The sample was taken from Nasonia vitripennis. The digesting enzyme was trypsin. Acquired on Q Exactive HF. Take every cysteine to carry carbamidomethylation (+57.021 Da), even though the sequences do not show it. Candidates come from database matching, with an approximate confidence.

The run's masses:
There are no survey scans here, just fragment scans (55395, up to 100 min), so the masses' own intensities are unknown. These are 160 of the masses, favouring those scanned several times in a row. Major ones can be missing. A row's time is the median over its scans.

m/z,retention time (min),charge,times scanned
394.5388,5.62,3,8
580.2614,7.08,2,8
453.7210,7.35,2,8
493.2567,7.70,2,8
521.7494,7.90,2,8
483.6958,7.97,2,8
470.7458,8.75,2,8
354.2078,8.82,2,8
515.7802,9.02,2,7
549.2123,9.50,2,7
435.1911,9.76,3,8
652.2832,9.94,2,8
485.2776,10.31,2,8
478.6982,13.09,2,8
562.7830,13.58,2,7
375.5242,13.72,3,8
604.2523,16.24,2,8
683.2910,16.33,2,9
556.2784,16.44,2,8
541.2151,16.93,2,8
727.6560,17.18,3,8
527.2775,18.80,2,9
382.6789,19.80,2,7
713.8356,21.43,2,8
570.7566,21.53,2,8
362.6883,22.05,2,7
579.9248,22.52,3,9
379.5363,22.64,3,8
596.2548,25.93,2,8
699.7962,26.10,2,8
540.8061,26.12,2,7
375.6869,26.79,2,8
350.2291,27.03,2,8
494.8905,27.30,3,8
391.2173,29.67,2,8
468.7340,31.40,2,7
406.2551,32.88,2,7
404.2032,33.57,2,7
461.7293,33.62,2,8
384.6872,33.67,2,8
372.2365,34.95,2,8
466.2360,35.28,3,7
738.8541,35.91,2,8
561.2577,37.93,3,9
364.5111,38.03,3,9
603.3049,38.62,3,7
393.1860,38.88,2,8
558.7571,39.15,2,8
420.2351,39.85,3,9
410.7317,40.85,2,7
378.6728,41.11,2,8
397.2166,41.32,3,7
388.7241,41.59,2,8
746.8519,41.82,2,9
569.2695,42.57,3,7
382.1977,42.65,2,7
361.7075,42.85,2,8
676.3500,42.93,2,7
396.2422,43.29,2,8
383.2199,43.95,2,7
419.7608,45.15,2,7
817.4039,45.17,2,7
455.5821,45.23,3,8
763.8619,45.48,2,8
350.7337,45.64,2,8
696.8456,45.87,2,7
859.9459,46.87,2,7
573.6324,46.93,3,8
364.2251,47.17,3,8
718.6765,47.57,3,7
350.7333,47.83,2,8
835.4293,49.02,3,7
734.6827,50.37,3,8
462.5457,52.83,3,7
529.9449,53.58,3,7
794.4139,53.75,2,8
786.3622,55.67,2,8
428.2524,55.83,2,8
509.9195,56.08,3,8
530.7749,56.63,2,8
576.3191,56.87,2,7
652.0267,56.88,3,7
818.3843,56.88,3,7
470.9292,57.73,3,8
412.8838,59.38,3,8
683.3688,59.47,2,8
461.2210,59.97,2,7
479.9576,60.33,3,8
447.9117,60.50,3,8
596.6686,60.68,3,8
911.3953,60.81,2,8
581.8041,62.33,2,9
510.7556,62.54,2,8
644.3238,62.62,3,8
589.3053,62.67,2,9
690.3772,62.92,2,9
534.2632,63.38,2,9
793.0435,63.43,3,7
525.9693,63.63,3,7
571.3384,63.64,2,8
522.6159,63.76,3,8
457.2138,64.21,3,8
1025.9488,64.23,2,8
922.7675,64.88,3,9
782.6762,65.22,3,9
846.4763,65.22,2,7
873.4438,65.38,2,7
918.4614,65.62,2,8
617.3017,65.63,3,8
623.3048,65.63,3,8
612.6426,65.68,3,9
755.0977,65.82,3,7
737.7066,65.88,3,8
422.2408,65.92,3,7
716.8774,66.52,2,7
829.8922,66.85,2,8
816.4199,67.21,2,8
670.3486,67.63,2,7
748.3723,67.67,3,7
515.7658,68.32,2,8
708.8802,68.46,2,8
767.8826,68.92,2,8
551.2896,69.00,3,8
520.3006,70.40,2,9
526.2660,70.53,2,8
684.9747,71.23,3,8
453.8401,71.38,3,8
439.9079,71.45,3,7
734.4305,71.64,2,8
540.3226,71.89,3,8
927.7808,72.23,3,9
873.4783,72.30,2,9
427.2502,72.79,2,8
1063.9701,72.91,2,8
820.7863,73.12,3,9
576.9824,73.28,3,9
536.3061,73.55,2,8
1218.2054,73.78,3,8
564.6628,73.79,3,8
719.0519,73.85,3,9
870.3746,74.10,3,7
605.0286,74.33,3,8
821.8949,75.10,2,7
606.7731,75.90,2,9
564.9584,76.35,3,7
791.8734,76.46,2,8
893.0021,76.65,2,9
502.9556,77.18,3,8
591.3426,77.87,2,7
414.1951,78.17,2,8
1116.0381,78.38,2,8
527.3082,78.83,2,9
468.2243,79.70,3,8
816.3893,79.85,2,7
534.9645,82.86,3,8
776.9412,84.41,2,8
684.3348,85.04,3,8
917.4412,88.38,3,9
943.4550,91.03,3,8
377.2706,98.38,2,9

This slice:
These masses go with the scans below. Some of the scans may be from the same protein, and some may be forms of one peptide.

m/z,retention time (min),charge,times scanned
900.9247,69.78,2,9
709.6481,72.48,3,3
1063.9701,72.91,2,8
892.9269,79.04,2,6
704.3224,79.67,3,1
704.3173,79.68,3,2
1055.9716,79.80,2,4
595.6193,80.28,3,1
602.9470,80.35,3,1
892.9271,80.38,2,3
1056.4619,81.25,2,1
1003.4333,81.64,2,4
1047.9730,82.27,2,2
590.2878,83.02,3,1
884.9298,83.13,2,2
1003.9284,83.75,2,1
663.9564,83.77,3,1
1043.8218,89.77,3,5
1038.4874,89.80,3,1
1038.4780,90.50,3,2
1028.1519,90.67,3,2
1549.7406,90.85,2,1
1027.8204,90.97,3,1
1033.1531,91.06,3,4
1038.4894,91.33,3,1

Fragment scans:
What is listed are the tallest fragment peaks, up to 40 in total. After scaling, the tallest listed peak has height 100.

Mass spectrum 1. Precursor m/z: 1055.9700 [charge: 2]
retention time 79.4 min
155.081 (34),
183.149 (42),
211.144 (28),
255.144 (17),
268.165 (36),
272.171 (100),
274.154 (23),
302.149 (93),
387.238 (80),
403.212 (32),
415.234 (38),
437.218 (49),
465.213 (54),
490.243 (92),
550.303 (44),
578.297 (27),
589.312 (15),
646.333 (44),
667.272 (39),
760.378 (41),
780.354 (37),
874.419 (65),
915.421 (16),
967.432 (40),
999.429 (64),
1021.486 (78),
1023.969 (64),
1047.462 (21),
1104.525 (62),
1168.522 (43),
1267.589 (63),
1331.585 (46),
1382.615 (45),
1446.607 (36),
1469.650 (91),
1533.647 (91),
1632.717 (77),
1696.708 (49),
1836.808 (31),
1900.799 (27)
Putative peptide: LPGFYSDYM(+15.99)FNNGVSMPR
How sure: 99%
Protein: Uncharacterized protein (A0A7M7TCF4)
Assigned peaks: 155.08: internal-PG, 183.15: a2, 211.14: b2, 255.14: y2-NH3, 268.17: b3, 272.17: y2, 302.15: internal-PGF, 387.24: a4, 403.21: y3, 415.23: b4, 465.21: internal-PGFY, 490.24: y4, 550.30: a5, 578.30: b5, 589.31: y5, 646.33: y6, 667.27: internal-PGFYSD, 760.38: y7, 780.35: b7, 874.42: y8, 967.43: y17-CH4SO 2+, 999.43: y17 2+, 1021.49: y9, 1023.97: precursor-CH4SO 2+, 1047.46: precursor-NH3 2+, 1104.53: y10-CH4SO, 1168.52: y10, 1267.59: y11-CH4SO, 1331.59: y11, 1382.62: y12-CH4SO, 1446.61: y12, 1469.65: y13-CH4SO, 1533.65: y13, 1632.72: y14-CH4SO, 1696.71: y14, 1836.81: y16-CH4SO, 1900.80: y16

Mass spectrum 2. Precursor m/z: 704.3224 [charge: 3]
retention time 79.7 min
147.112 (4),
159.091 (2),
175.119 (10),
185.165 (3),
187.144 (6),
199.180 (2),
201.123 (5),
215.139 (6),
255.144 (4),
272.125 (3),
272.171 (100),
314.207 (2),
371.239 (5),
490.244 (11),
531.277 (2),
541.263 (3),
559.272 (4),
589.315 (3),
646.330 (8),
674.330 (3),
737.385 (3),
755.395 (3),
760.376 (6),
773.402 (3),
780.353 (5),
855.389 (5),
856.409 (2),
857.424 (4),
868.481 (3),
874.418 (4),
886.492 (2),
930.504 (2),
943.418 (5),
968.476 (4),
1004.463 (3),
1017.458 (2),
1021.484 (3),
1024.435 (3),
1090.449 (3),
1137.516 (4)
Same neutral mass as scan 1, at another charge and at about the same time. Shared peaks include scan 1's b7, y2, y4, y5, y6, y7, y8 and y9.
Putative peptide: LPGFYSDYM(+15.99)FNNGVSMPR
How sure: 90%
Protein: Uncharacterized protein (A0A7M7TCF4)
Assigned peaks: 175.12: y1, 255.14: y2-NH3, 272.17: y2, 490.24: y4, 589.32: y5, 646.33: y6, 760.38: y7, 780.35: b7, 856.41: y8-H2O, 874.42: y8, 943.42: b8, 1004.46: y9-NH3, 1021.48: y9, 1090.45: b9

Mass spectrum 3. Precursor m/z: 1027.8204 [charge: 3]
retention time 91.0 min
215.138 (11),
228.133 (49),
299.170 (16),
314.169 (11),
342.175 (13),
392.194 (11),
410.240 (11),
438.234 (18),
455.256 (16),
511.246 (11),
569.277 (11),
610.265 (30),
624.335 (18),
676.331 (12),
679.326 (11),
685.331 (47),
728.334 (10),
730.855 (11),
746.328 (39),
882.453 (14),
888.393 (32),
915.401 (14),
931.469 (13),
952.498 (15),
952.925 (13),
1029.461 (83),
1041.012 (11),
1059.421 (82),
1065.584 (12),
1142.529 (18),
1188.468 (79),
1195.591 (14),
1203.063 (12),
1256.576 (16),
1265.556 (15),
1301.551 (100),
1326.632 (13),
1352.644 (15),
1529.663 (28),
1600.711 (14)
Putative peptide: QVNIMCPEGLNILANIIEGNYDSMNMK
How sure: 90%
Protein: Uncharacterized protein (A0A7M7TCF4)
Assigned peaks: 228.13: b2, 299.17: internal-LAN, 342.18: b3, 392.19: y3, 438.23: b4-NH3, 455.26: b4, 511.25: internal-PEGLN, 569.28: b5-NH3, 610.27: y5, 624.34: internal-PEGLNI, 728.33: b6-H2O, 746.33: b6, 1029.46: b9, 1059.42: y9, 1142.53: b10, 1188.47: y10, 1256.58: b11, 1301.55: y11, 1352.64: b12-NH3

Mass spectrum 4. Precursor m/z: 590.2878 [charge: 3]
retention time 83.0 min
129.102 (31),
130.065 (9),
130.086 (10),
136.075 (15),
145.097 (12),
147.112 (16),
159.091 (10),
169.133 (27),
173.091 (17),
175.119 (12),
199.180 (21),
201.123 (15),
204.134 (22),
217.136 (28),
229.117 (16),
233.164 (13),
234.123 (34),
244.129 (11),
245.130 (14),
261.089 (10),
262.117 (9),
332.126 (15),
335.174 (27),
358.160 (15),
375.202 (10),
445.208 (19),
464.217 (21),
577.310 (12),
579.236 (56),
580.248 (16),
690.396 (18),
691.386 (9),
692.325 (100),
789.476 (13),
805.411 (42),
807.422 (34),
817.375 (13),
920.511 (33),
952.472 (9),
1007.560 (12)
Putative peptide: IMEAIDSGFIIDEMGK
How sure: 99%
Protein: Uncharacterized protein (A0A7M7TCF4)
Assigned peaks: 129.10: y1-H2O, 130.09: y1-NH3, 147.11: y1, 201.12: internal-ID-CO, 204.13: y2, 217.14: a2, 229.12: internal-ID, 245.13: b2, 261.09: internal-ME, 332.13: internal-MEA, 335.17: y3, 358.16: internal-IDE, 445.21: b4, 464.22: y4, 579.24: y5, 692.33: y6, 805.41: y7, 817.38: b8, 952.47: y8

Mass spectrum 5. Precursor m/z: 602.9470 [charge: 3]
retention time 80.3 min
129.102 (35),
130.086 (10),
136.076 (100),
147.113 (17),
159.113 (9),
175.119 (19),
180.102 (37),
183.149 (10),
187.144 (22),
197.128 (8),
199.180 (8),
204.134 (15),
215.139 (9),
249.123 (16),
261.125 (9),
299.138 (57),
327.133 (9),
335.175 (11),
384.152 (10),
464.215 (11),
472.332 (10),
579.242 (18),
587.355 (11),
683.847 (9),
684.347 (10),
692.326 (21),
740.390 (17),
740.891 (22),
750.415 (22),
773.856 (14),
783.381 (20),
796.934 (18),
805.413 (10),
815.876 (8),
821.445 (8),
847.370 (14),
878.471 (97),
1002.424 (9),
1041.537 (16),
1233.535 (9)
Putative peptide: unidentified

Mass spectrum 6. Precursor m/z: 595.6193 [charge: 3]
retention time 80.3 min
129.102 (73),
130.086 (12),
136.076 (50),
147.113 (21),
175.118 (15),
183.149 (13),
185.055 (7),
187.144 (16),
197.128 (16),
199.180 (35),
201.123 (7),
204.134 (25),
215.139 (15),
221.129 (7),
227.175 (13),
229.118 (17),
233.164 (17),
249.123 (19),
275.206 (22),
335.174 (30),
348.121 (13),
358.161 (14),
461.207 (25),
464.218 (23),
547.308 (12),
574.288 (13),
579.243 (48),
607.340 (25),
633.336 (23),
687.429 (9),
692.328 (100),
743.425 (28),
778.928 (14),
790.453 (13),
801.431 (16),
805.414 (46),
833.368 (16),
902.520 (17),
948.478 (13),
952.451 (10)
Relative to scan 4, the neutral mass is about 15.99 Da heavier. The peaks in common include scan 4's y1, y2, y3, y4, y5, y6 and y7. Moved by the same mass: scan 4's b4 to 461.21, b8 to 833.37.
Putative peptide: IM(+15.99)EAIDSGFIIDEMGK
How sure: 99%
Protein: Uncharacterized protein (A0A7M7TCF4)
Assigned peaks: 129.10: y1-H2O, 130.09: y1-NH3, 147.11: y1, 197.13: b2-CH4SO, 204.13: y2, 335.17: y3, 348.12: internal-M(+15.99)EA, 358.16: internal-IDE, 461.21: b4, 464.22: y4, 574.29: b5, 579.24: y5, 692.33: y6, 805.41: y7, 833.37: b8

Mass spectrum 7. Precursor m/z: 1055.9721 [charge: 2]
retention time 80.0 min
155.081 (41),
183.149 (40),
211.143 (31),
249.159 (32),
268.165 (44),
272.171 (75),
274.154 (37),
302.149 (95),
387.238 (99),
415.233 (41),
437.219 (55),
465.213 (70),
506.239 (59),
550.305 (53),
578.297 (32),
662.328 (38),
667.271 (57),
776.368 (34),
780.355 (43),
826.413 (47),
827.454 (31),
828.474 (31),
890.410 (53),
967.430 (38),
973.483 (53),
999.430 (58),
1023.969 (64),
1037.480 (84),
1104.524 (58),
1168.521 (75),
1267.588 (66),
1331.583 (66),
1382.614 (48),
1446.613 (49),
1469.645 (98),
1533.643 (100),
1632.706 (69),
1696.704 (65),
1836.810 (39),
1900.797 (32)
Same precursor as scan 1. A modification may sit on another residue here, which would move the fragments between the two sites. The peaks in common include scan 1's y2, y10, y11, y12, y13, y14, y16 and y17 2+.
Putative peptide: LPGFYSDYMFNNGVSM(+15.99)PR
How sure: 99%
Protein: Uncharacterized protein (A0A7M7TCF4)
Assigned peaks: 155.08: internal-PG, 183.15: a2, 211.14: b2, 268.17: b3, 272.17: y2, 302.15: internal-PGF, 387.24: a4, 415.23: b4, 465.21: internal-PGFY, 506.24: y4, 550.31: a5, 578.30: b5, 662.33: y6, 667.27: internal-PGFYSD, 776.37: y7, 780.36: b7, 826.41: y8-CH4SO, 890.41: y8, 967.43: y17-CH4SO 2+, 973.48: y9-CH4SO, 999.43: y17 2+, 1023.97: precursor-CH4SO 2+, 1037.48: y9, 1104.52: y10-CH4SO, 1168.52: y10, 1267.59: y11-CH4SO, 1331.58: y11, 1382.61: y12-CH4SO, 1446.61: y12, 1469.65: y13-CH4SO, 1533.64: y13, 1632.71: y14-CH4SO, 1696.70: y14, 1900.80: y16

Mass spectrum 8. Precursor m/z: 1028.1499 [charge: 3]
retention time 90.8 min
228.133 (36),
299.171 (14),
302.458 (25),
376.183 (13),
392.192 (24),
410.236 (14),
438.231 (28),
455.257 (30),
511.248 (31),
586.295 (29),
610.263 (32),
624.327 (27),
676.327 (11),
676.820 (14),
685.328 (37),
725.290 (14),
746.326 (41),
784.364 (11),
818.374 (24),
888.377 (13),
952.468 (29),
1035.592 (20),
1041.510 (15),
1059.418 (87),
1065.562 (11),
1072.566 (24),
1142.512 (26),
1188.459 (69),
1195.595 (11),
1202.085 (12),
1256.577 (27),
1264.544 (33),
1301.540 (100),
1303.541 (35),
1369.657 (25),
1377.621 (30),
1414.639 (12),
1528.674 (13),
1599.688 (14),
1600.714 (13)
Putative peptide: QVNIMCPEGLNILANIIEGNYDSMNMK isolated at M+1
How sure: 75%
Not ruled out: QVNIMCPEGLNILAN(+0.98)IIEGNYDSMNMK (10%); other (15%)
Either deamidation, or the instrument picked a heavier isotope.
Protein: Uncharacterized protein (A0A7M7TCF4)
Assigned peaks for the leading candidate: 228.13: b2, 299.17: internal-LAN, 392.19: y3, 438.23: b4-NH3, 455.26: b4, 511.25: internal-PEGLN, 586.30: b5, 610.26: y5, 624.33: internal-PEGLNI, 725.29: y6, 746.33: b6, 1059.42: y9, 1142.51: b10, 1188.46: y10, 1256.58: b11, 1301.54: y11, 1369.66: b12, 1414.64: y12, 1528.67: y13, 1599.69: y14

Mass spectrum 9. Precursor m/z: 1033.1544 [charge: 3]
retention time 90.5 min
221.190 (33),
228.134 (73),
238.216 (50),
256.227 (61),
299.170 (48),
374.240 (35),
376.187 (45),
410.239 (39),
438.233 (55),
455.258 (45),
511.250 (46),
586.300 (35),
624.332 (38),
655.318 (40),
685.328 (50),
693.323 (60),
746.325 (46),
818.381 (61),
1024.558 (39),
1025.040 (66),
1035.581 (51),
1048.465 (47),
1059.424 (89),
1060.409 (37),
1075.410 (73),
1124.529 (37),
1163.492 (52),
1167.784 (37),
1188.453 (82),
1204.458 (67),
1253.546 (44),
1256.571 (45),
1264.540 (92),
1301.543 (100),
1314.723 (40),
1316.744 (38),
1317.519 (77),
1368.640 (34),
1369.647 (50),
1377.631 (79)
Against scan 3, the neutral mass is about 16.00 Da heavier. Recurring here: that scan's b2, b4, b6 and b11. Shifted by that mass: that scan's y9 to 1075.41, y10 to 1204.46.
Putative peptide: QVNIMCPEGLNILANIIEGNYDSM(+15.99)NMK
How sure: 60%
Not ruled out: QVNIMCPEGLNILANIIEGNYDSMNM(+15.99)K (30%)
The doubt is over which residue is modified.
Protein: Uncharacterized protein (A0A7M7TCF4)
Assigned peaks for the leading candidate: 228.13: b2, 299.17: internal-LAN, 438.23: b4-NH3, 455.26: b4, 511.25: internal-PEGLN, 586.30: b5, 624.33: internal-PEGLNI, 746.33: b6, 1075.41: y9, 1124.53: b10-H2O, 1204.46: y10, 1253.55: y11-CH4SO, 1256.57: b11, 1317.52: y11, 1369.65: b12

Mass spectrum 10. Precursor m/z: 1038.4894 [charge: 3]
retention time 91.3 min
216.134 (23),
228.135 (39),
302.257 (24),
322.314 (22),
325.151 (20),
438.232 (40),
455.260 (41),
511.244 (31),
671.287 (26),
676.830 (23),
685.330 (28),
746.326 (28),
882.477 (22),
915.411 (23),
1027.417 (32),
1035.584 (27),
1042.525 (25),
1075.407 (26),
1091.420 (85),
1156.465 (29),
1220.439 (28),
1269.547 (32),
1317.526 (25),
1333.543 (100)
Relative to scan 3, this peptide measures about 32.01 Da heavier. Recurring here: scan 3's b2, b4 and b6. Moved by the same mass: scan 3's y9 to 1091.42, y11 to 1333.54.
Putative peptide: QVNIMCPEGLNILANIIEGNYDSM(+15.99)NM(+15.99)K
How sure: 60%
Not ruled out: other (40%)
Protein: Uncharacterized protein (A0A7M7TCF4), if the peptide is right
Assigned peaks: 228.14: b2, 325.15: b3-NH3, 438.23: b4-NH3, 455.26: b4, 746.33: b6, 1027.42: y9-CH4SO, 1091.42: y9, 1220.44: y10, 1269.55: y11-CH4SO, 1333.54: y11

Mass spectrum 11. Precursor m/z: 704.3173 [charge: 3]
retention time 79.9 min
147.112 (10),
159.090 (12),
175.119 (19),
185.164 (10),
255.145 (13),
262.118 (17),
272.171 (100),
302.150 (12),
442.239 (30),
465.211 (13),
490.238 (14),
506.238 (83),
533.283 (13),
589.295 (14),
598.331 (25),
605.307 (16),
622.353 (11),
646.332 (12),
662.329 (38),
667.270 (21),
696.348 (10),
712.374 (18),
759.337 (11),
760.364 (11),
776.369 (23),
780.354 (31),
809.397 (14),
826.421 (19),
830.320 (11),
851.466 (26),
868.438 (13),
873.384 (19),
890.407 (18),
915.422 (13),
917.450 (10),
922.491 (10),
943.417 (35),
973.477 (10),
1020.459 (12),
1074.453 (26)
The same neutral mass as scan 7, at another charge and at about the same time. Recurring here: scan 7's b7, y2, y4, y6, y7 and y8.
Putative peptide: LPGFYSDYMFNNGVSM(+15.99)PR
How sure: 99%
Protein: Uncharacterized protein (A0A7M7TCF4)
Assigned peaks: 175.12: y1, 255.15: y2-NH3, 262.12: internal-FN, 272.17: y2, 302.15: internal-PGF, 442.24: y4-CH4SO, 465.21: internal-PGFY, 506.24: y4, 598.33: y6-CH4SO, 605.31: y5, 662.33: y6, 667.27: internal-PGFYSD, 712.37: y7-CH4SO, 759.34: y7-NH3, 776.37: y7, 780.35: b7, 873.38: y8-NH3, 890.41: y8, 915.42: a8, 943.42: b8, 973.48: y9-CH4SO, 1020.46: y9-NH3, 1074.45: b9

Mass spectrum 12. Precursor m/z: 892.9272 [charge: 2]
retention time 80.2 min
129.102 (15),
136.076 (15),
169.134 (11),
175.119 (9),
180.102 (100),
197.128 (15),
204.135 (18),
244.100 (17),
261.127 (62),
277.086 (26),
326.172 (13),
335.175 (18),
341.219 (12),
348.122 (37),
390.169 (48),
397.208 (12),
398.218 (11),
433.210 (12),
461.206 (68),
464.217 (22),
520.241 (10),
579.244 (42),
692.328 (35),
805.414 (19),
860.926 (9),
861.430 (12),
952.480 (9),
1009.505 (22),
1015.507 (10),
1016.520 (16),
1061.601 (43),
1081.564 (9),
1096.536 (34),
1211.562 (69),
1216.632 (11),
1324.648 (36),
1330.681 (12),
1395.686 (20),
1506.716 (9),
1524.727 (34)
Same neutral mass as scan 6, at another charge and at about the same time. Recurring here: that scan's b4, y2, y3, y4, y5, y6 and y7.
Putative peptide: IM(+15.99)EAIDSGFIIDEMGK
How sure: 99%
Protein: Uncharacterized protein (A0A7M7TCF4)
Assigned peaks: 129.10: y1-H2O, 197.13: b2-CH4SO, 204.14: y2, 261.13: b2, 277.09: internal-M(+15.99)E, 326.17: b3-CH4SO, 335.18: y3, 348.12: internal-M(+15.99)EA, 390.17: b3, 397.21: b4-CH4SO, 433.21: a4, 461.21: b4, 464.22: y4, 579.24: y5, 692.33: y6, 805.41: y7, 860.93: precursor-CH4SO 2+, 861.43: precursor-CH4SO 2+ isotope, 952.48: y8, 1009.51: y9, 1096.54: y10, 1211.56: y11, 1324.65: y12, 1395.69: y13, 1506.72: y14-H2O, 1524.73: y14

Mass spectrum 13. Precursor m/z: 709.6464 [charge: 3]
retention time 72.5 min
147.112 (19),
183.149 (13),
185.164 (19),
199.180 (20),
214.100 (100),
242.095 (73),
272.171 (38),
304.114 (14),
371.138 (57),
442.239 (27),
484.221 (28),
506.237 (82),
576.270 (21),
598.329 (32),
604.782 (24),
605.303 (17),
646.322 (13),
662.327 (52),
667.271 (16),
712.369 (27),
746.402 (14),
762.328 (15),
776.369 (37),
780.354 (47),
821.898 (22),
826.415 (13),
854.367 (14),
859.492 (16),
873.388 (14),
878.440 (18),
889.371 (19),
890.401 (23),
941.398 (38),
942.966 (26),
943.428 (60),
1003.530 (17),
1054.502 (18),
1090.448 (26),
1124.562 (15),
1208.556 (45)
Relative to scan 2, this peptide measures about 15.97 Da heavier. Shared peaks include that scan's b7, b9 and y2.
Putative peptide: LPGFYSDYM(+15.99)FNNGVSM(+15.99)PR
How sure: 99%
Protein: Uncharacterized protein (A0A7M7TCF4)
Assigned peaks: 183.15: a2, 272.17: y2, 442.24: y4-CH4SO, 506.24: y4, 598.33: y6-CH4SO, 605.30: y5, 662.33: y6, 667.27: internal-PGFYSD, 712.37: y7-CH4SO, 776.37: y7, 780.35: b7, 826.42: y8-CH4SO, 873.39: y8-NH3, 1090.45: b9

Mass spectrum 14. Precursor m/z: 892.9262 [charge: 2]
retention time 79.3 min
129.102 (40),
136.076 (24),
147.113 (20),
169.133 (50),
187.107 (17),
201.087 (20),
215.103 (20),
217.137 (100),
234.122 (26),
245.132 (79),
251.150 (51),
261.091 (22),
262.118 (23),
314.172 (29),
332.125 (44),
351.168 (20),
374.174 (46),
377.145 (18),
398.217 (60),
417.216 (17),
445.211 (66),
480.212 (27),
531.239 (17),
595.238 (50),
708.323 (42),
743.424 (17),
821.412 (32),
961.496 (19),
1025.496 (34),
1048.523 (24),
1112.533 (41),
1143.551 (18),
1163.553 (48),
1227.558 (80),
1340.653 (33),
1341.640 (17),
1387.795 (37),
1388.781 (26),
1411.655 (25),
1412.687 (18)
Relative to scan 4, the neutral mass is about 16.00 Da heavier. Shared peaks include that scan's b2, b4 and y1. Shifted by that mass: scan 4's y3 to 351.17, y4 to 480.21, y5 to 595.24, y6 to 708.32, y7 to 821.41.
Putative peptide: IMEAIDSGFIIDEM(+15.99)GK
How sure: 99%
Protein: Uncharacterized protein (A0A7M7TCF4)
Assigned peaks: 129.10: y1-H2O, 147.11: y1, 187.11: y2-NH3, 201.09: internal-EA, 217.14: a2, 245.13: b2, 261.09: internal-ME, 314.17: internal-EAI, 332.13: internal-MEA, 351.17: y3, 374.17: b3, 417.22: a4, 445.21: b4, 480.21: y4, 531.24: y5-CH4SO, 595.24: y5, 708.32: y6, 821.41: y7, 961.50: y9-CH4SO, 1025.50: y9, 1048.52: y10-CH4SO, 1112.53: y10, 1163.55: y11-CH4SO, 1227.56: y11

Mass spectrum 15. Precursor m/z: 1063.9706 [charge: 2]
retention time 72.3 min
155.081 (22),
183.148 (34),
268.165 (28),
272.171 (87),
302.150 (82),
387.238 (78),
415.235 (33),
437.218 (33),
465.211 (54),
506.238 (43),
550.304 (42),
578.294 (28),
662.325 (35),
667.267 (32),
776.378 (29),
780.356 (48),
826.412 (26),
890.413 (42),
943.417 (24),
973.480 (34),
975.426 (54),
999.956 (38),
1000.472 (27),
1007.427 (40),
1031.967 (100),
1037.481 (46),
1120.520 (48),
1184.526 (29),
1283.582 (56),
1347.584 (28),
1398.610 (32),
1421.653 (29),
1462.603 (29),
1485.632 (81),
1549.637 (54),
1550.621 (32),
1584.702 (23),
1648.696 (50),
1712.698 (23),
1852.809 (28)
Same neutral mass as scan 13, at another charge and at about the same time. The peaks in common include scan 13's b7, y2, y4, y6 and y7.
Putative peptide: LPGFYSDYM(+15.99)FNNGVSM(+15.99)PR
How sure: 99%
Protein: Uncharacterized protein (A0A7M7TCF4)
Assigned peaks: 155.08: internal-PG, 183.15: a2, 268.17: b3, 272.17: y2, 302.15: internal-PGF, 387.24: a4, 415.24: b4, 465.21: internal-PGFY, 506.24: y4, 550.30: a5, 578.29: b5, 662.33: y6, 667.27: internal-PGFYSD, 776.38: y7, 780.36: b7, 826.41: y8-CH4SO, 890.41: y8, 943.42: b8, 973.48: y9-CH4SO, 975.43: y17-CH4SO 2+, 1007.43: y17 2+, 1031.97: precursor-CH4SO 2+, 1037.48: y9, 1120.52: y10-CH4SO, 1184.53: y10, 1283.58: y11-CH4SO, 1347.58: y11, 1398.61: y12-CH4SO, 1462.60: y12, 1485.63: y13-CH4SO, 1549.64: y13, 1648.70: y14-CH4SO, 1712.70: y14

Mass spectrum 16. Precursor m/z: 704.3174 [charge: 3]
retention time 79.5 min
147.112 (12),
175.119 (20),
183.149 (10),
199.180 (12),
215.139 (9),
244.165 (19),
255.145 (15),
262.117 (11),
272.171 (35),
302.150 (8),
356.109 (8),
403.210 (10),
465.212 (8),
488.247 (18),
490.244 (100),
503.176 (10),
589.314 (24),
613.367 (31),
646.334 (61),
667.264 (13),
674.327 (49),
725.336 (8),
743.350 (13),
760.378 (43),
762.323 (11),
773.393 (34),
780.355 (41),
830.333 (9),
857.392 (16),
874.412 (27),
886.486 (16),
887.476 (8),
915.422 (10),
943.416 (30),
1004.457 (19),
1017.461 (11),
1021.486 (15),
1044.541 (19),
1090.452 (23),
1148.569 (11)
The same precursor as scan 11 and at about the same time. A modification may sit on another residue here, which would move the fragments between the two sites. Recurring here: that scan's b7, b8, y1 and y2.
Putative peptide: LPGFYSDYM(+15.99)FNNGVSMPR
How sure: 99%
Protein: Uncharacterized protein (A0A7M7TCF4)
Assigned peaks: 175.12: y1, 183.15: a2, 255.15: y2-NH3, 262.12: internal-FN, 272.17: y2, 302.15: internal-PGF, 403.21: y3, 465.21: internal-PGFY, 490.24: y4, 589.31: y5, 646.33: y6, 743.35: y7-NH3, 760.38: y7, 780.36: b7, 857.39: y8-NH3, 874.41: y8, 915.42: a8, 943.42: b8, 1004.46: y9-NH3, 1021.49: y9, 1090.45: b9

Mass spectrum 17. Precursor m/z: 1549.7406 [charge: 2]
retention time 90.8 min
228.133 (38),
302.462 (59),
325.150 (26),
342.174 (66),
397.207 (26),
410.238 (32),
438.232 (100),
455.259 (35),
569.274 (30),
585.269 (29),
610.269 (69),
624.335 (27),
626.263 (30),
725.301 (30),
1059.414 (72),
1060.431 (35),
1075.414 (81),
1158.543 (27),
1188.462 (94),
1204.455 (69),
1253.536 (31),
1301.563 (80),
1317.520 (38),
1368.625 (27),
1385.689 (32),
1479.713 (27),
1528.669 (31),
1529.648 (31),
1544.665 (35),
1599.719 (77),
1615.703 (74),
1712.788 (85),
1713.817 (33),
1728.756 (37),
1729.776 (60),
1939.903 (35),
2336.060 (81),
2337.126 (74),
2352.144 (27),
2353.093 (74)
Putative peptide: QVNIM(+15.99)CPEGLNILANIIEGNYDSMNMK isolated at M+1
How sure: 80%
Not ruled out: QVNIM(+15.99)CPEGLN(+0.98)ILANIIEGNYDSMNMK (5%); other (15%)
Either deamidation, or the instrument picked a heavier isotope.
Protein: Uncharacterized protein (A0A7M7TCF4)
Assigned peaks for the leading candidate: 228.13: b2, 325.15: b3-NH3, 342.17: b3, 397.21: internal-PEGL, 438.23: b4-NH3, 455.26: b4, 585.27: b5-NH3, 610.27: y5, 624.34: internal-PEGLNI, 725.30: y6, 1059.41: y9, 1158.54: b10, 1188.46: y10, 1301.56: y11, 1368.63: b12-NH3, 1528.67: y13, 1599.72: y14, 1712.79: y15, 1939.90: y17

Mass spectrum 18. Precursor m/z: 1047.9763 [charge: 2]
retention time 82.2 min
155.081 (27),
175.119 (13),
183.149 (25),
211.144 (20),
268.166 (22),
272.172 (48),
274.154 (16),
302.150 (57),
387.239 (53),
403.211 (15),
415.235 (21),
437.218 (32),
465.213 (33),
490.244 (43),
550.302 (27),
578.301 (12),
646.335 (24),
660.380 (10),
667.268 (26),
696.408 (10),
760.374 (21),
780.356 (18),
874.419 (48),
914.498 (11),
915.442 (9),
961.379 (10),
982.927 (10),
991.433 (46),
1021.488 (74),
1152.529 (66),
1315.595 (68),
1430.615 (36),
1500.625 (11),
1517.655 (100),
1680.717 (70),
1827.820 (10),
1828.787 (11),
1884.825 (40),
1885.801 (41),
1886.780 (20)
Relative to scan 1, the neutral mass is about 15.99 Da lighter. Recurring here: scan 1's b7, y2, y3, y4, y6, y7, y8 and y9. Shifted by that mass: that scan's y10 to 1152.53, y11 to 1315.60, y12 to 1430.62, y13 to 1517.66, y14 to 1680.72.
Putative peptide: LPGFYSDYMFNNGVSMPR
How sure: 99%
Protein: Uncharacterized protein (A0A7M7TCF4)
Assigned peaks: 155.08: internal-PG, 175.12: y1, 183.15: a2, 211.14: b2, 268.17: b3, 272.17: y2, 302.15: internal-PGF, 387.24: a4, 403.21: y3, 415.24: b4, 465.21: internal-PGFY, 490.24: y4, 550.30: a5, 578.30: b5, 646.34: y6, 667.27: internal-PGFYSD, 760.37: y7, 780.36: b7, 874.42: y8, 982.93: y17-NH3 2+, 991.43: y17 2+, 1021.49: y9, 1152.53: y10, 1315.60: y11, 1430.62: y12, 1500.63: y13-NH3, 1517.66: y13, 1680.72: y14

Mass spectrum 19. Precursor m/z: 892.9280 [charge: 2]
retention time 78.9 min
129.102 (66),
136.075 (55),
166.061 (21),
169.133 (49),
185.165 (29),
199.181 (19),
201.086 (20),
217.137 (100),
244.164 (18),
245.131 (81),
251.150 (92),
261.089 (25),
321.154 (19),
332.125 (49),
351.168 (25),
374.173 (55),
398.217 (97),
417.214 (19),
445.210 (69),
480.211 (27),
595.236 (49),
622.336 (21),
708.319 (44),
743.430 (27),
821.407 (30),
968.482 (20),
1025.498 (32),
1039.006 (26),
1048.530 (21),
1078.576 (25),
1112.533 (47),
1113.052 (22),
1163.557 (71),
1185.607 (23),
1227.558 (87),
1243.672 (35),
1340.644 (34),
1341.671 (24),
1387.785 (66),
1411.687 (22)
Same precursor as scan 14 and at about the same time. Shared peaks include scan 14's y3, y4, y5, y6, y7, y9, y10 and y11.
Putative peptide: IMEAIDSGFIIDEM(+15.99)GK
How sure: 99%
Protein: Uncharacterized protein (A0A7M7TCF4)
Assigned peaks: 129.10: y1-H2O, 201.09: internal-EA, 217.14: a2, 245.13: b2, 261.09: internal-ME, 332.13: internal-MEA, 351.17: y3, 374.17: b3, 417.21: a4, 445.21: b4, 480.21: y4, 595.24: y5, 708.32: y6, 821.41: y7, 968.48: y8, 1025.50: y9, 1048.53: y10-CH4SO, 1112.53: y10, 1163.56: y11-CH4SO, 1227.56: y11, 1340.64: y12, 1411.69: y13

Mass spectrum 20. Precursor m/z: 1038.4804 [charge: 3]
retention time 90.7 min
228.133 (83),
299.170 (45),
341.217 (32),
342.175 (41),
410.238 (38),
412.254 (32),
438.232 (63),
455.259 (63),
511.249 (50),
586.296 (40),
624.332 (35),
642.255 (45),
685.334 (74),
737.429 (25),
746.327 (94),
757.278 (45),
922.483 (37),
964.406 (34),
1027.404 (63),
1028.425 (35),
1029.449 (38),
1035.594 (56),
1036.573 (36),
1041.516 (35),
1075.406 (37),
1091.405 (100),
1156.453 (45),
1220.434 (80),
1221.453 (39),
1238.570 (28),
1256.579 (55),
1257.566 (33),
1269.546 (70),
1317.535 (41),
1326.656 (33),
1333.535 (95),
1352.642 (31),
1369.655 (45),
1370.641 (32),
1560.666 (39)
Relative to scan 3, this peptide measures about 31.98 Da heavier. The peaks in common include scan 3's b2, b3, b4, b6, b9 and b11. Moved by the same mass: scan 3's y5 to 642.26, y9 to 1091.41, y10 to 1220.43, y11 to 1333.54.
Putative peptide: QVNIMCPEGLNILANIIEGNYDSM(+15.99)NM(+15.99)K
How sure: 90%
Protein: Uncharacterized protein (A0A7M7TCF4)
Assigned peaks: 228.13: b2, 299.17: internal-LAN, 341.22: internal-LNI, 342.18: b3, 412.25: internal-NILA, 438.23: b4-NH3, 455.26: b4, 511.25: internal-PEGLN, 586.30: b5, 624.33: internal-PEGLNI, 642.26: y5, 746.33: b6, 757.28: y6, 1027.40: y9-CH4SO, 1029.45: b9, 1091.41: y9, 1156.45: y10-CH4SO, 1220.43: y10, 1238.57: b11-H2O, 1256.58: b11, 1333.54: y11, 1352.64: b12-NH3, 1369.66: b12, 1560.67: y13

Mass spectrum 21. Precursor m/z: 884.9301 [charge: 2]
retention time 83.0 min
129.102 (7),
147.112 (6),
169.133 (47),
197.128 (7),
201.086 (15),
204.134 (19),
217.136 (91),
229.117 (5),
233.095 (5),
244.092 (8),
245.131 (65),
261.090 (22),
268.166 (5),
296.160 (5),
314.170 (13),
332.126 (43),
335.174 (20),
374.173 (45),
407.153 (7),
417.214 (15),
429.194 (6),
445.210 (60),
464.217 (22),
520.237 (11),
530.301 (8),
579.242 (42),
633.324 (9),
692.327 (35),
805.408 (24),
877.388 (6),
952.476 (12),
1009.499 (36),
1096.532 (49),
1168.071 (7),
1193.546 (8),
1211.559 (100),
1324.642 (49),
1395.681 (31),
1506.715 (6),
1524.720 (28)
Same neutral mass as scan 4, at another charge and at about the same time. The peaks in common include that scan's y1, y2, y3, y4, y5, y6, y7 and y8.
Putative peptide: IMEAIDSGFIIDEMGK
How sure: 99%
Protein: Uncharacterized protein (A0A7M7TCF4)
Assigned peaks: 129.10: y1-H2O, 147.11: y1, 201.09: internal-EA, 204.13: y2, 217.14: a2, 229.12: internal-ID, 233.10: internal-ME-CO, 245.13: b2, 261.09: internal-ME, 296.16: internal-EAI-H2O, 314.17: internal-EAI, 332.13: internal-MEA, 335.17: y3, 374.17: b3, 407.15: internal-DSGF, 417.21: a4, 429.19: internal-EAID, 445.21: b4, 464.22: y4, 579.24: y5, 692.33: y6, 805.41: y7, 952.48: y8, 1009.50: y9, 1096.53: y10, 1193.55: y11-H2O, 1211.56: y11, 1324.64: y12, 1395.68: y13, 1506.72: y14-H2O, 1524.72: y14

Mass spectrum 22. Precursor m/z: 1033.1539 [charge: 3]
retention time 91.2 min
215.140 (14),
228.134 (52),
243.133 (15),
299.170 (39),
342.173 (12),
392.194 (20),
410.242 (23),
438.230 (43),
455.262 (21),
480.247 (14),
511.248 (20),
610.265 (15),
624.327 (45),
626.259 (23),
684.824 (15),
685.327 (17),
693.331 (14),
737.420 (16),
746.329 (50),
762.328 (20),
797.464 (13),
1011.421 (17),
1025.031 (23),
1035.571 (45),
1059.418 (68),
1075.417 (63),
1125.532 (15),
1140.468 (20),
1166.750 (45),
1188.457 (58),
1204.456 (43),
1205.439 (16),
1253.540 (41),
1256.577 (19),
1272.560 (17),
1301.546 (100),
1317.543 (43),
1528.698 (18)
Compared with scan 20, this peptide measures about 15.98 Da lighter. Shared peaks include scan 20's b2, b3, b4, b6 and b11. Moved by the same mass: that scan's y9 to 1075.42, y10 to 1204.46, y11 to 1317.54.
Putative peptide: QVNIMCPEGLNILANIIEGNYDSM(+15.99)NMK
How sure: 60%
Not ruled out: QVNIM(+15.99)CPEGLNILANIIEGNYDSMNMK (25%); other (15%)
The doubt is over which residue is modified.
Protein: Uncharacterized protein (A0A7M7TCF4)
Assigned peaks for the leading candidate: 228.13: b2, 299.17: internal-LAN, 342.17: b3, 392.19: y3, 438.23: b4-NH3, 455.26: b4, 511.25: internal-PEGLN, 626.26: y5, 746.33: b6, 1011.42: b9-H2O, 1075.42: y9, 1204.46: y10, 1253.54: y11-CH4SO, 1256.58: b11, 1317.54: y11

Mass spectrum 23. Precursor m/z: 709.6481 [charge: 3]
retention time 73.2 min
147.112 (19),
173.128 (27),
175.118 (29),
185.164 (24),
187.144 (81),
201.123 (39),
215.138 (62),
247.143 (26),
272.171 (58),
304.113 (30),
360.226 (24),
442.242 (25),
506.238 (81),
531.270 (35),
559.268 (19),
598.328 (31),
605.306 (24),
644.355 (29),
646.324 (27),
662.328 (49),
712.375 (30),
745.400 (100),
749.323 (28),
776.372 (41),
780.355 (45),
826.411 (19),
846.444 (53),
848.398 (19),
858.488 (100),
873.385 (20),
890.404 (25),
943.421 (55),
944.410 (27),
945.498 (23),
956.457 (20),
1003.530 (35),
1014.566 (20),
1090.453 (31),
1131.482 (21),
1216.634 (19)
Same neutral mass as scan 15, in a different charge state. Recurring here: that scan's b7, b8, y2, y4, y6, y7 and y8.
Putative peptide: LPGFYSDYM(+15.99)FNNGVSM(+15.99)PR
How sure: 99%
Protein: Uncharacterized protein (A0A7M7TCF4)
Assigned peaks: 175.12: y1, 272.17: y2, 442.24: y4-CH4SO, 506.24: y4, 598.33: y6-CH4SO, 605.31: y5, 662.33: y6, 712.38: y7-CH4SO, 776.37: y7, 780.36: b7, 826.41: y8-CH4SO, 873.39: y8-NH3, 890.40: y8, 943.42: b8, 1090.45: b9

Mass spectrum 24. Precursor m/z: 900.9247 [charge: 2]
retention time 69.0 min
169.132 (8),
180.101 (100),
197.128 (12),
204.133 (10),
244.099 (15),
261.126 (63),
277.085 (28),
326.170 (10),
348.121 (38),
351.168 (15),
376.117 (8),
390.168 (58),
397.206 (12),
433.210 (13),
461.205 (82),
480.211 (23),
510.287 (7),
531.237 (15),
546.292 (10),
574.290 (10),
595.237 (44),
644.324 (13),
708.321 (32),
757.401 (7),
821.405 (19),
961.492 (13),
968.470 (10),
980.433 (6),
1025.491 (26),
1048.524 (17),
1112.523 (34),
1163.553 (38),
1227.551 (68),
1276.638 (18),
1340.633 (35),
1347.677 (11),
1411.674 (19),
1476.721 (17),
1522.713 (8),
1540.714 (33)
Relative to scan 19, the neutral mass is about 15.99 Da heavier. The peaks in common include scan 19's y6, y7, y8, y9, y10, y11, y12 and y13. Shifted by that mass: scan 19's b2 to 261.13, b3 to 390.17, b4 to 461.21.
Putative peptide: IM(+15.99)EAIDSGFIIDEM(+15.99)GK
How sure: 99%
Protein: Uncharacterized protein (A0A7M7TCF4)
Assigned peaks: 197.13: b2-CH4SO, 204.13: y2, 261.13: b2, 277.09: internal-M(+15.99)E, 326.17: b3-CH4SO, 348.12: internal-M(+15.99)EA, 351.17: y3, 390.17: b3, 397.21: b4-CH4SO, 433.21: a4, 461.21: b4, 480.21: y4, 510.29: b5-CH4SO, 531.24: y5-CH4SO, 546.29: a5, 574.29: b5, 595.24: y5, 644.32: y6-CH4SO, 708.32: y6, 757.40: y7-CH4SO, 821.41: y7, 961.49: y9-CH4SO, 968.47: y8, 980.43: b9, 1025.49: y9, 1048.52: y10-CH4SO, 1112.52: y10, 1163.55: y11-CH4SO, 1227.55: y11, 1276.64: y12-CH4SO, 1340.63: y12, 1347.68: y13-CH4SO, 1411.67: y13, 1476.72: y14-CH4SO, 1522.71: y14-H2O, 1540.71: y14

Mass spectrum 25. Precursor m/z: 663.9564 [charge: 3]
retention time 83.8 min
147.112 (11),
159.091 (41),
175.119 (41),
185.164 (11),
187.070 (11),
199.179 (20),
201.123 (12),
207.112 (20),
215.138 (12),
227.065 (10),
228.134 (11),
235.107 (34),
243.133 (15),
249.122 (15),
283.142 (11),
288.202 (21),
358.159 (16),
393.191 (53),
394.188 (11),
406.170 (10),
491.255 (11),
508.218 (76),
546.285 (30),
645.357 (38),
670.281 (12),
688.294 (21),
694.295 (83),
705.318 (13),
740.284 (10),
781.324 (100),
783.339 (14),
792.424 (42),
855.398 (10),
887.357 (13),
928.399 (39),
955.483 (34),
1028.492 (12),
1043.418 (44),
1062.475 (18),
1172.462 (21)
Putative peptide: FSNGLGEIEDFSWDSMR
How sure: 90%
Protein: Uncharacterized protein (A0A7M7TCF4)
Assigned peaks: 159.09: immonium W, 175.12: y1, 187.07: internal-GE, 207.11: a2, 215.14: internal-EI-CO, 228.13: internal-GLG, 235.11: b2, 243.13: internal-EI, 358.16: internal-IED, 393.19: y3, 406.17: b4, 508.22: y4, 688.29: b7-NH3, 694.30: y5, 705.32: b7, 781.32: y6, 928.40: y7, 1043.42: y8, 1062.48: b10, 1172.46: y9

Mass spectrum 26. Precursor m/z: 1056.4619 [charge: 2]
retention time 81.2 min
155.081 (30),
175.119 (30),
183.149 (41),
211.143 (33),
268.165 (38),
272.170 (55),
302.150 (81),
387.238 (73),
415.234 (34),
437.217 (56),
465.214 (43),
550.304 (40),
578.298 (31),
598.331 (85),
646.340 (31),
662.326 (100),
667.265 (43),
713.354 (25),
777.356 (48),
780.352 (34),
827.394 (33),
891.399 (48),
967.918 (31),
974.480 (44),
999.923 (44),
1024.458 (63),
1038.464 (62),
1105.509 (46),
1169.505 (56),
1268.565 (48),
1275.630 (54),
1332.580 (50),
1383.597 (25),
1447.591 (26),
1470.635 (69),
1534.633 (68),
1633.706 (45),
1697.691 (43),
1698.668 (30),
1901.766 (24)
Relative to scan 2, this peptide measures about 0.96 Da heavier. Recurring here: that scan's b7, y1 and y2.
Putative peptide: LPGFYSDYMFNN(+0.98)GVSM(+15.99)PR
How sure: 99%
Protein: Uncharacterized protein (A0A7M7TCF4)
Assigned peaks: 155.08: internal-PG, 175.12: y1, 183.15: a2, 211.14: b2, 268.17: b3, 272.17: y2, 302.15: internal-PGF, 387.24: a4, 415.23: b4, 465.21: internal-PGFY, 550.30: a5, 578.30: b5, 598.33: y6-CH4SO, 662.33: y6, 713.35: y7-CH4SO, 777.36: y7, 780.35: b7, 827.39: y8-CH4SO, 891.40: y8, 967.92: y17-CH4SO 2+, 999.92: y17 2+, 1024.46: precursor-CH4SO 2+, 1038.46: y9, 1105.51: y10-CH4SO, 1169.51: y10, 1268.57: y11-CH4SO, 1332.58: y11, 1383.60: y12-CH4SO, 1447.59: y12, 1470.64: y13-CH4SO, 1534.63: y13, 1697.69: y14, 1901.77: y16

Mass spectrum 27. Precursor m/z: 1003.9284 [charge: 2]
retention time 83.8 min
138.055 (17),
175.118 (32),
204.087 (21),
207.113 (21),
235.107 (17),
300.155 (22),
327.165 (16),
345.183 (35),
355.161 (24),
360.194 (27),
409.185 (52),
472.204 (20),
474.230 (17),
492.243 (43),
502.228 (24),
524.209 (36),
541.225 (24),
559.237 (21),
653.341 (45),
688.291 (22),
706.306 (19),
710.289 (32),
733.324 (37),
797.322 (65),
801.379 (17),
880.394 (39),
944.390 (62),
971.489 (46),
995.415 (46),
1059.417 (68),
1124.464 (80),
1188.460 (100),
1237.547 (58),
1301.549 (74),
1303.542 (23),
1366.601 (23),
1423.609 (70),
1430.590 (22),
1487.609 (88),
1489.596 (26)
Putative peptide: FSN(+0.98)GLGEIEDFSWDSM(+15.99)R
How sure: 95%
Protein: Uncharacterized protein (A0A7M7TCF4)
Assigned peaks: 175.12: y1, 207.11: a2, 235.11: b2, 300.16: internal-LGE, 409.19: y3, 502.23: b5-H2O, 524.21: y4, 688.29: b7-H2O, 706.31: b7, 710.29: y5, 733.32: y6-CH4SO, 797.32: y6, 801.38: b8-H2O, 880.39: y7-CH4SO, 944.39: y7, 995.42: precursor-NH3 2+, 1059.42: y8, 1124.46: y9-CH4SO, 1188.46: y9, 1237.55: y10-CH4SO, 1301.55: y10, 1423.61: y12-CH4SO, 1430.59: y11, 1487.61: y12

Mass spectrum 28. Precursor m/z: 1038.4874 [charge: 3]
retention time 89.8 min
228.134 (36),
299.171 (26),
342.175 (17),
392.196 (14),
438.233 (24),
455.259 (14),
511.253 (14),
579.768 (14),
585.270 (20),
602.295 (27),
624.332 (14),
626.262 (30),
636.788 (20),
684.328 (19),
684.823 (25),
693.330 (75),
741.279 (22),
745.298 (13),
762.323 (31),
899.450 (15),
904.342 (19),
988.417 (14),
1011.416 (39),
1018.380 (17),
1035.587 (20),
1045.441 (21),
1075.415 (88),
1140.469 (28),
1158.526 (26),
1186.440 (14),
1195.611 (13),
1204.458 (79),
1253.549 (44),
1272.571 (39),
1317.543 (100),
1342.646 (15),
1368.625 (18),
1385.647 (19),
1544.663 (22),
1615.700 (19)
The same precursor as scan 20. A modification may sit on another residue here, which would move the fragments between the two sites. Shared peaks include scan 20's b2, b3 and b4.
Putative peptide: QVNIM(+15.99)CPEGLNILANIIEGNYDSM(+15.99)NMK
How sure: 95%
Not ruled out: QVNIM(+15.99)CPEGLNILANIIEGNYDSMNM(+15.99)K (5%)
The doubt is over which residue is modified.
Protein: Uncharacterized protein (A0A7M7TCF4)
Assigned peaks for the leading candidate: 228.13: b2, 299.17: internal-LAN, 342.18: b3, 392.20: y3, 438.23: b4-NH3, 455.26: b4, 585.27: b5-NH3, 602.30: b5, 624.33: internal-PEGLNI, 626.26: y5, 741.28: y6, 745.30: b6-NH3, 762.32: b6, 904.34: y7, 988.42: b8, 1011.42: y9-CH4SO, 1018.38: y8, 1045.44: b9, 1075.42: y9, 1158.53: b10, 1186.44: y10-H2O, 1204.46: y10, 1253.55: y11-CH4SO, 1272.57: b11, 1317.54: y11, 1368.63: b12-NH3, 1385.65: b12, 1544.66: y13, 1615.70: y14

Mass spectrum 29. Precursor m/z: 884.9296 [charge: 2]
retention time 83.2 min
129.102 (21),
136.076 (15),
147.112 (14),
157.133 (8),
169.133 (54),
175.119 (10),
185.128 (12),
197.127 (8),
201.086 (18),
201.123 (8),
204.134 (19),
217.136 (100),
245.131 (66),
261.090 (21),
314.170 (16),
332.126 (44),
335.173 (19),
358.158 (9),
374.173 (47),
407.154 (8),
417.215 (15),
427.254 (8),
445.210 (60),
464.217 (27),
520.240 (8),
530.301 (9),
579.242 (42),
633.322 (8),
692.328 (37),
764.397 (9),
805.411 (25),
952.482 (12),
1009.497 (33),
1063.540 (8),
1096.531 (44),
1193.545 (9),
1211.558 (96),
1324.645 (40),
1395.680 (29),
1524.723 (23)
The same precursor as scan 21 and at about the same time. The peaks in common include that scan's y7, y8, y9, y10, y11, y12, y13 and y14.
Putative peptide: IMEAIDSGFIIDEMGK
How sure: 99%
Protein: Uncharacterized protein (A0A7M7TCF4)
Assigned peaks: 129.10: y1-H2O, 147.11: y1, 157.13: internal-AI-CO, 185.13: internal-AI, 201.09: internal-EA, 204.13: y2, 217.14: a2, 245.13: b2, 261.09: internal-ME, 314.17: internal-EAI, 332.13: internal-MEA, 335.17: y3, 358.16: internal-IDE, 374.17: b3, 407.15: internal-DSGF, 417.22: a4, 445.21: b4, 464.22: y4, 579.24: y5, 692.33: y6, 805.41: y7, 952.48: y8, 1009.50: y9, 1096.53: y10, 1193.55: y11-H2O, 1211.56: y11, 1324.65: y12, 1395.68: y13, 1524.72: y14

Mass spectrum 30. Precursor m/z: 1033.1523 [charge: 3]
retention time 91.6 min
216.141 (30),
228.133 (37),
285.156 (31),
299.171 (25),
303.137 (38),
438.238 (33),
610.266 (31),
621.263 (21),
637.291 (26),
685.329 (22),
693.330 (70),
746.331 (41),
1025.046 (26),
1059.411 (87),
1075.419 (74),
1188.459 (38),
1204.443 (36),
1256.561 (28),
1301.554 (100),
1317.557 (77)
Putative peptide: QVNIM(+15.99)CPEGLNILANIIEGNYDSMNMK
How sure: 35%
Not ruled out: QVNIMCPEGLNILANIIEGNYDSM(+15.99)NMK (15%); QVNIMCPEGLNILANIIEGNYDSMNM(+15.99)K (10%); other (40%)
The doubt is over which residue is modified.
Protein: Uncharacterized protein (A0A7M7TCF4), if the peptide is right
Assigned peaks for the leading candidate: 228.13: b2, 285.16: internal-GLN, 299.17: internal-LAN, 610.27: y5, 1059.41: y9, 1188.46: y10

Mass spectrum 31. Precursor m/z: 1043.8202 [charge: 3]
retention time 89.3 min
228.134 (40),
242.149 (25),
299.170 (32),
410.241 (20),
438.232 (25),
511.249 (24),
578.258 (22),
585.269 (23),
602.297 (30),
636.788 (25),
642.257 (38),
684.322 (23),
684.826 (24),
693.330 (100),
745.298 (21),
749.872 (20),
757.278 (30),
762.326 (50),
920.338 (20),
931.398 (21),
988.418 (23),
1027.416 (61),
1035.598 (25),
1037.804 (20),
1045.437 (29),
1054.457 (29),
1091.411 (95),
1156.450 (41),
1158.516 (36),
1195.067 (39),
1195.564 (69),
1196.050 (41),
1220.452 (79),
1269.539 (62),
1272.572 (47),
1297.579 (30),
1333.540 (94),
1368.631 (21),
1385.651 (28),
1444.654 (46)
Putative peptide: QVNIM(+15.99)CPEGLNILANIIEGNYDSM(+31.99)NMK
How sure: 45%
Not ruled out: QVNIM(+15.99)CPEGLNILANIIEGNYDSMNM(+31.99)K (45%)
The doubt is over which residue is modified.
Protein: Uncharacterized protein (A0A7M7TCF4)
Assigned peaks for the leading candidate: 228.13: b2, 299.17: internal-LAN, 438.23: b4-NH3, 511.25: internal-PEGLN, 585.27: b5-NH3, 602.30: b5, 642.26: y5, 745.30: b6-NH3, 757.28: y6, 762.33: b6, 920.34: y7, 988.42: b8, 1027.42: b9-H2O, 1037.80: precursor-H2O 3+, 1045.44: b9, 1091.41: y9, 1158.52: b10, 1220.45: y10, 1272.57: b11, 1333.54: y11, 1368.63: b12-NH3, 1385.65: b12

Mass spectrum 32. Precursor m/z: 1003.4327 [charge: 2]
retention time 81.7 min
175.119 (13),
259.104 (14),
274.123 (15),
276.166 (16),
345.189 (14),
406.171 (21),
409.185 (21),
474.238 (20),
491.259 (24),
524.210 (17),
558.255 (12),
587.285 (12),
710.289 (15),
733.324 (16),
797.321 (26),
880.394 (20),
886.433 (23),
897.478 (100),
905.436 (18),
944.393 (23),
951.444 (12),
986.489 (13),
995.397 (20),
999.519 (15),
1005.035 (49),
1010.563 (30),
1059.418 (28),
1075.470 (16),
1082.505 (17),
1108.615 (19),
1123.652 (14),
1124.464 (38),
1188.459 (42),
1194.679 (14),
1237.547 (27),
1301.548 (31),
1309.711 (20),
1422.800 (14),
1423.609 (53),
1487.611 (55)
Relative to scan 27, the neutral mass is about 0.99 Da lighter. Shared peaks include that scan's y4, y5, y6, y7, y8, y9, y10 and y12.
Putative peptide: FSNGLGEIEDFSWDSM(+15.99)R
How sure: 99%
Protein: Uncharacterized protein (A0A7M7TCF4)
Assigned peaks: 175.12: y1, 259.10: internal-SNG, 345.19: y3-CH4SO, 406.17: b4, 409.19: y3, 524.21: y4, 710.29: y5, 733.32: y6-CH4SO, 797.32: y6, 880.39: y7-CH4SO, 944.39: y7, 1059.42: y8, 1124.46: y9-CH4SO, 1188.46: y9, 1237.55: y10-CH4SO, 1301.55: y10, 1423.61: y12-CH4SO, 1487.61: y12

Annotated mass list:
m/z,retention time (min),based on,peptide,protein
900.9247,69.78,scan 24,IM(+15.99)EAIDSGFIIDEM(+15.99)GK,Uncharacterized protein (A0A7M7TCF4)
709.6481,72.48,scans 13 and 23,LPGFYSDYM(+15.99)FNNGVSM(+15.99)PR,Uncharacterized protein (A0A7M7TCF4)
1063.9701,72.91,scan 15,LPGFYSDYM(+15.99)FNNGVSM(+15.99)PR,Uncharacterized protein (A0A7M7TCF4)
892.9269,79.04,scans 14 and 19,IMEAIDSGFIIDEM(+15.99)GK,Uncharacterized protein (A0A7M7TCF4)
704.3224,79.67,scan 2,LPGFYSDYM(+15.99)FNNGVSMPR,Uncharacterized protein (A0A7M7TCF4)
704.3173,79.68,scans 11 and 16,LPGFYSDYM(+15.99)FNNGVSMPR,Uncharacterized protein (A0A7M7TCF4)
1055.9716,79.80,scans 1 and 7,LPGFYSDYM(+15.99)FNNGVSMPR,Uncharacterized protein (A0A7M7TCF4)
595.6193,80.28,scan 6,IM(+15.99)EAIDSGFIIDEMGK,Uncharacterized protein (A0A7M7TCF4)
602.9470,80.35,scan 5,unknown,-
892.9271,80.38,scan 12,IM(+15.99)EAIDSGFIIDEMGK,Uncharacterized protein (A0A7M7TCF4)
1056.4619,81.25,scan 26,LPGFYSDYMFNN(+0.98)GVSM(+15.99)PR,Uncharacterized protein (A0A7M7TCF4)
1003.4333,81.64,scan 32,FSNGLGEIEDFSWDSM(+15.99)R,Uncharacterized protein (A0A7M7TCF4)
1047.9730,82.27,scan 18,LPGFYSDYMFNNGVSMPR,Uncharacterized protein (A0A7M7TCF4)
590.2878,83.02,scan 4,IMEAIDSGFIIDEMGK,Uncharacterized protein (A0A7M7TCF4)
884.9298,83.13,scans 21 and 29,IMEAIDSGFIIDEMGK,Uncharacterized protein (A0A7M7TCF4)
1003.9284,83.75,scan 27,FSN(+0.98)GLGEIEDFSWDSM(+15.99)R,Uncharacterized protein (A0A7M7TCF4)
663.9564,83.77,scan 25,FSNGLGEIEDFSWDSMR,Uncharacterized protein (A0A7M7TCF4)
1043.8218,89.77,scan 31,QVNIM(+15.99)CPEGLNILANIIEGNYDSM(+31.99)NMK (site uncertain),Uncharacterized protein (A0A7M7TCF4)
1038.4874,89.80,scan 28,QVNIM(+15.99)CPEGLNILANIIEGNYDSM(+15.99)NMK (site uncertain),Uncharacterized protein (A0A7M7TCF4)
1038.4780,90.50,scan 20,QVNIMCPEGLNILANIIEGNYDSM(+15.99)NM(+15.99)K,Uncharacterized protein (A0A7M7TCF4)
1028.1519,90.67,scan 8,QVNIMCPEGLNILANIIEGNYDSMNMK isolated at M+1 (uncertain),Uncharacterized protein (A0A7M7TCF4)
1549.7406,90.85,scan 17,QVNIM(+15.99)CPEGLNILANIIEGNYDSMNMK isolated at M+1 (uncertain),Uncharacterized protein (A0A7M7TCF4)
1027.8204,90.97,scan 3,QVNIMCPEGLNILANIIEGNYDSMNMK,Uncharacterized protein (A0A7M7TCF4)
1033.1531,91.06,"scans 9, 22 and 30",QVNIMCPEGLNILANIIEGNYDSM(+15.99)NMK (site uncertain),Uncharacterized protein (A0A7M7TCF4)
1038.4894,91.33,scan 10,QVNIMCPEGLNILANIIEGNYDSM(+15.99)NM(+15.99)K (uncertain),"Uncharacterized protein (A0A7M7TCF4), if the peptide is right"

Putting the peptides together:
- Scans 1, 2, 3, 4, 6, 7, 8, 9, 11, 12, 13, 14, 15, 16, 17, 18, 19, 20, 21, 22, 23, 24, 25, 26, 27, 28, 29, 31 and 32: 4 peptides of Uncharacterized protein (A0A7M7TCF4). These scans cover residues 295-329 and 354-396 of its 782 residues. Scans 10 and 30 may belong here too.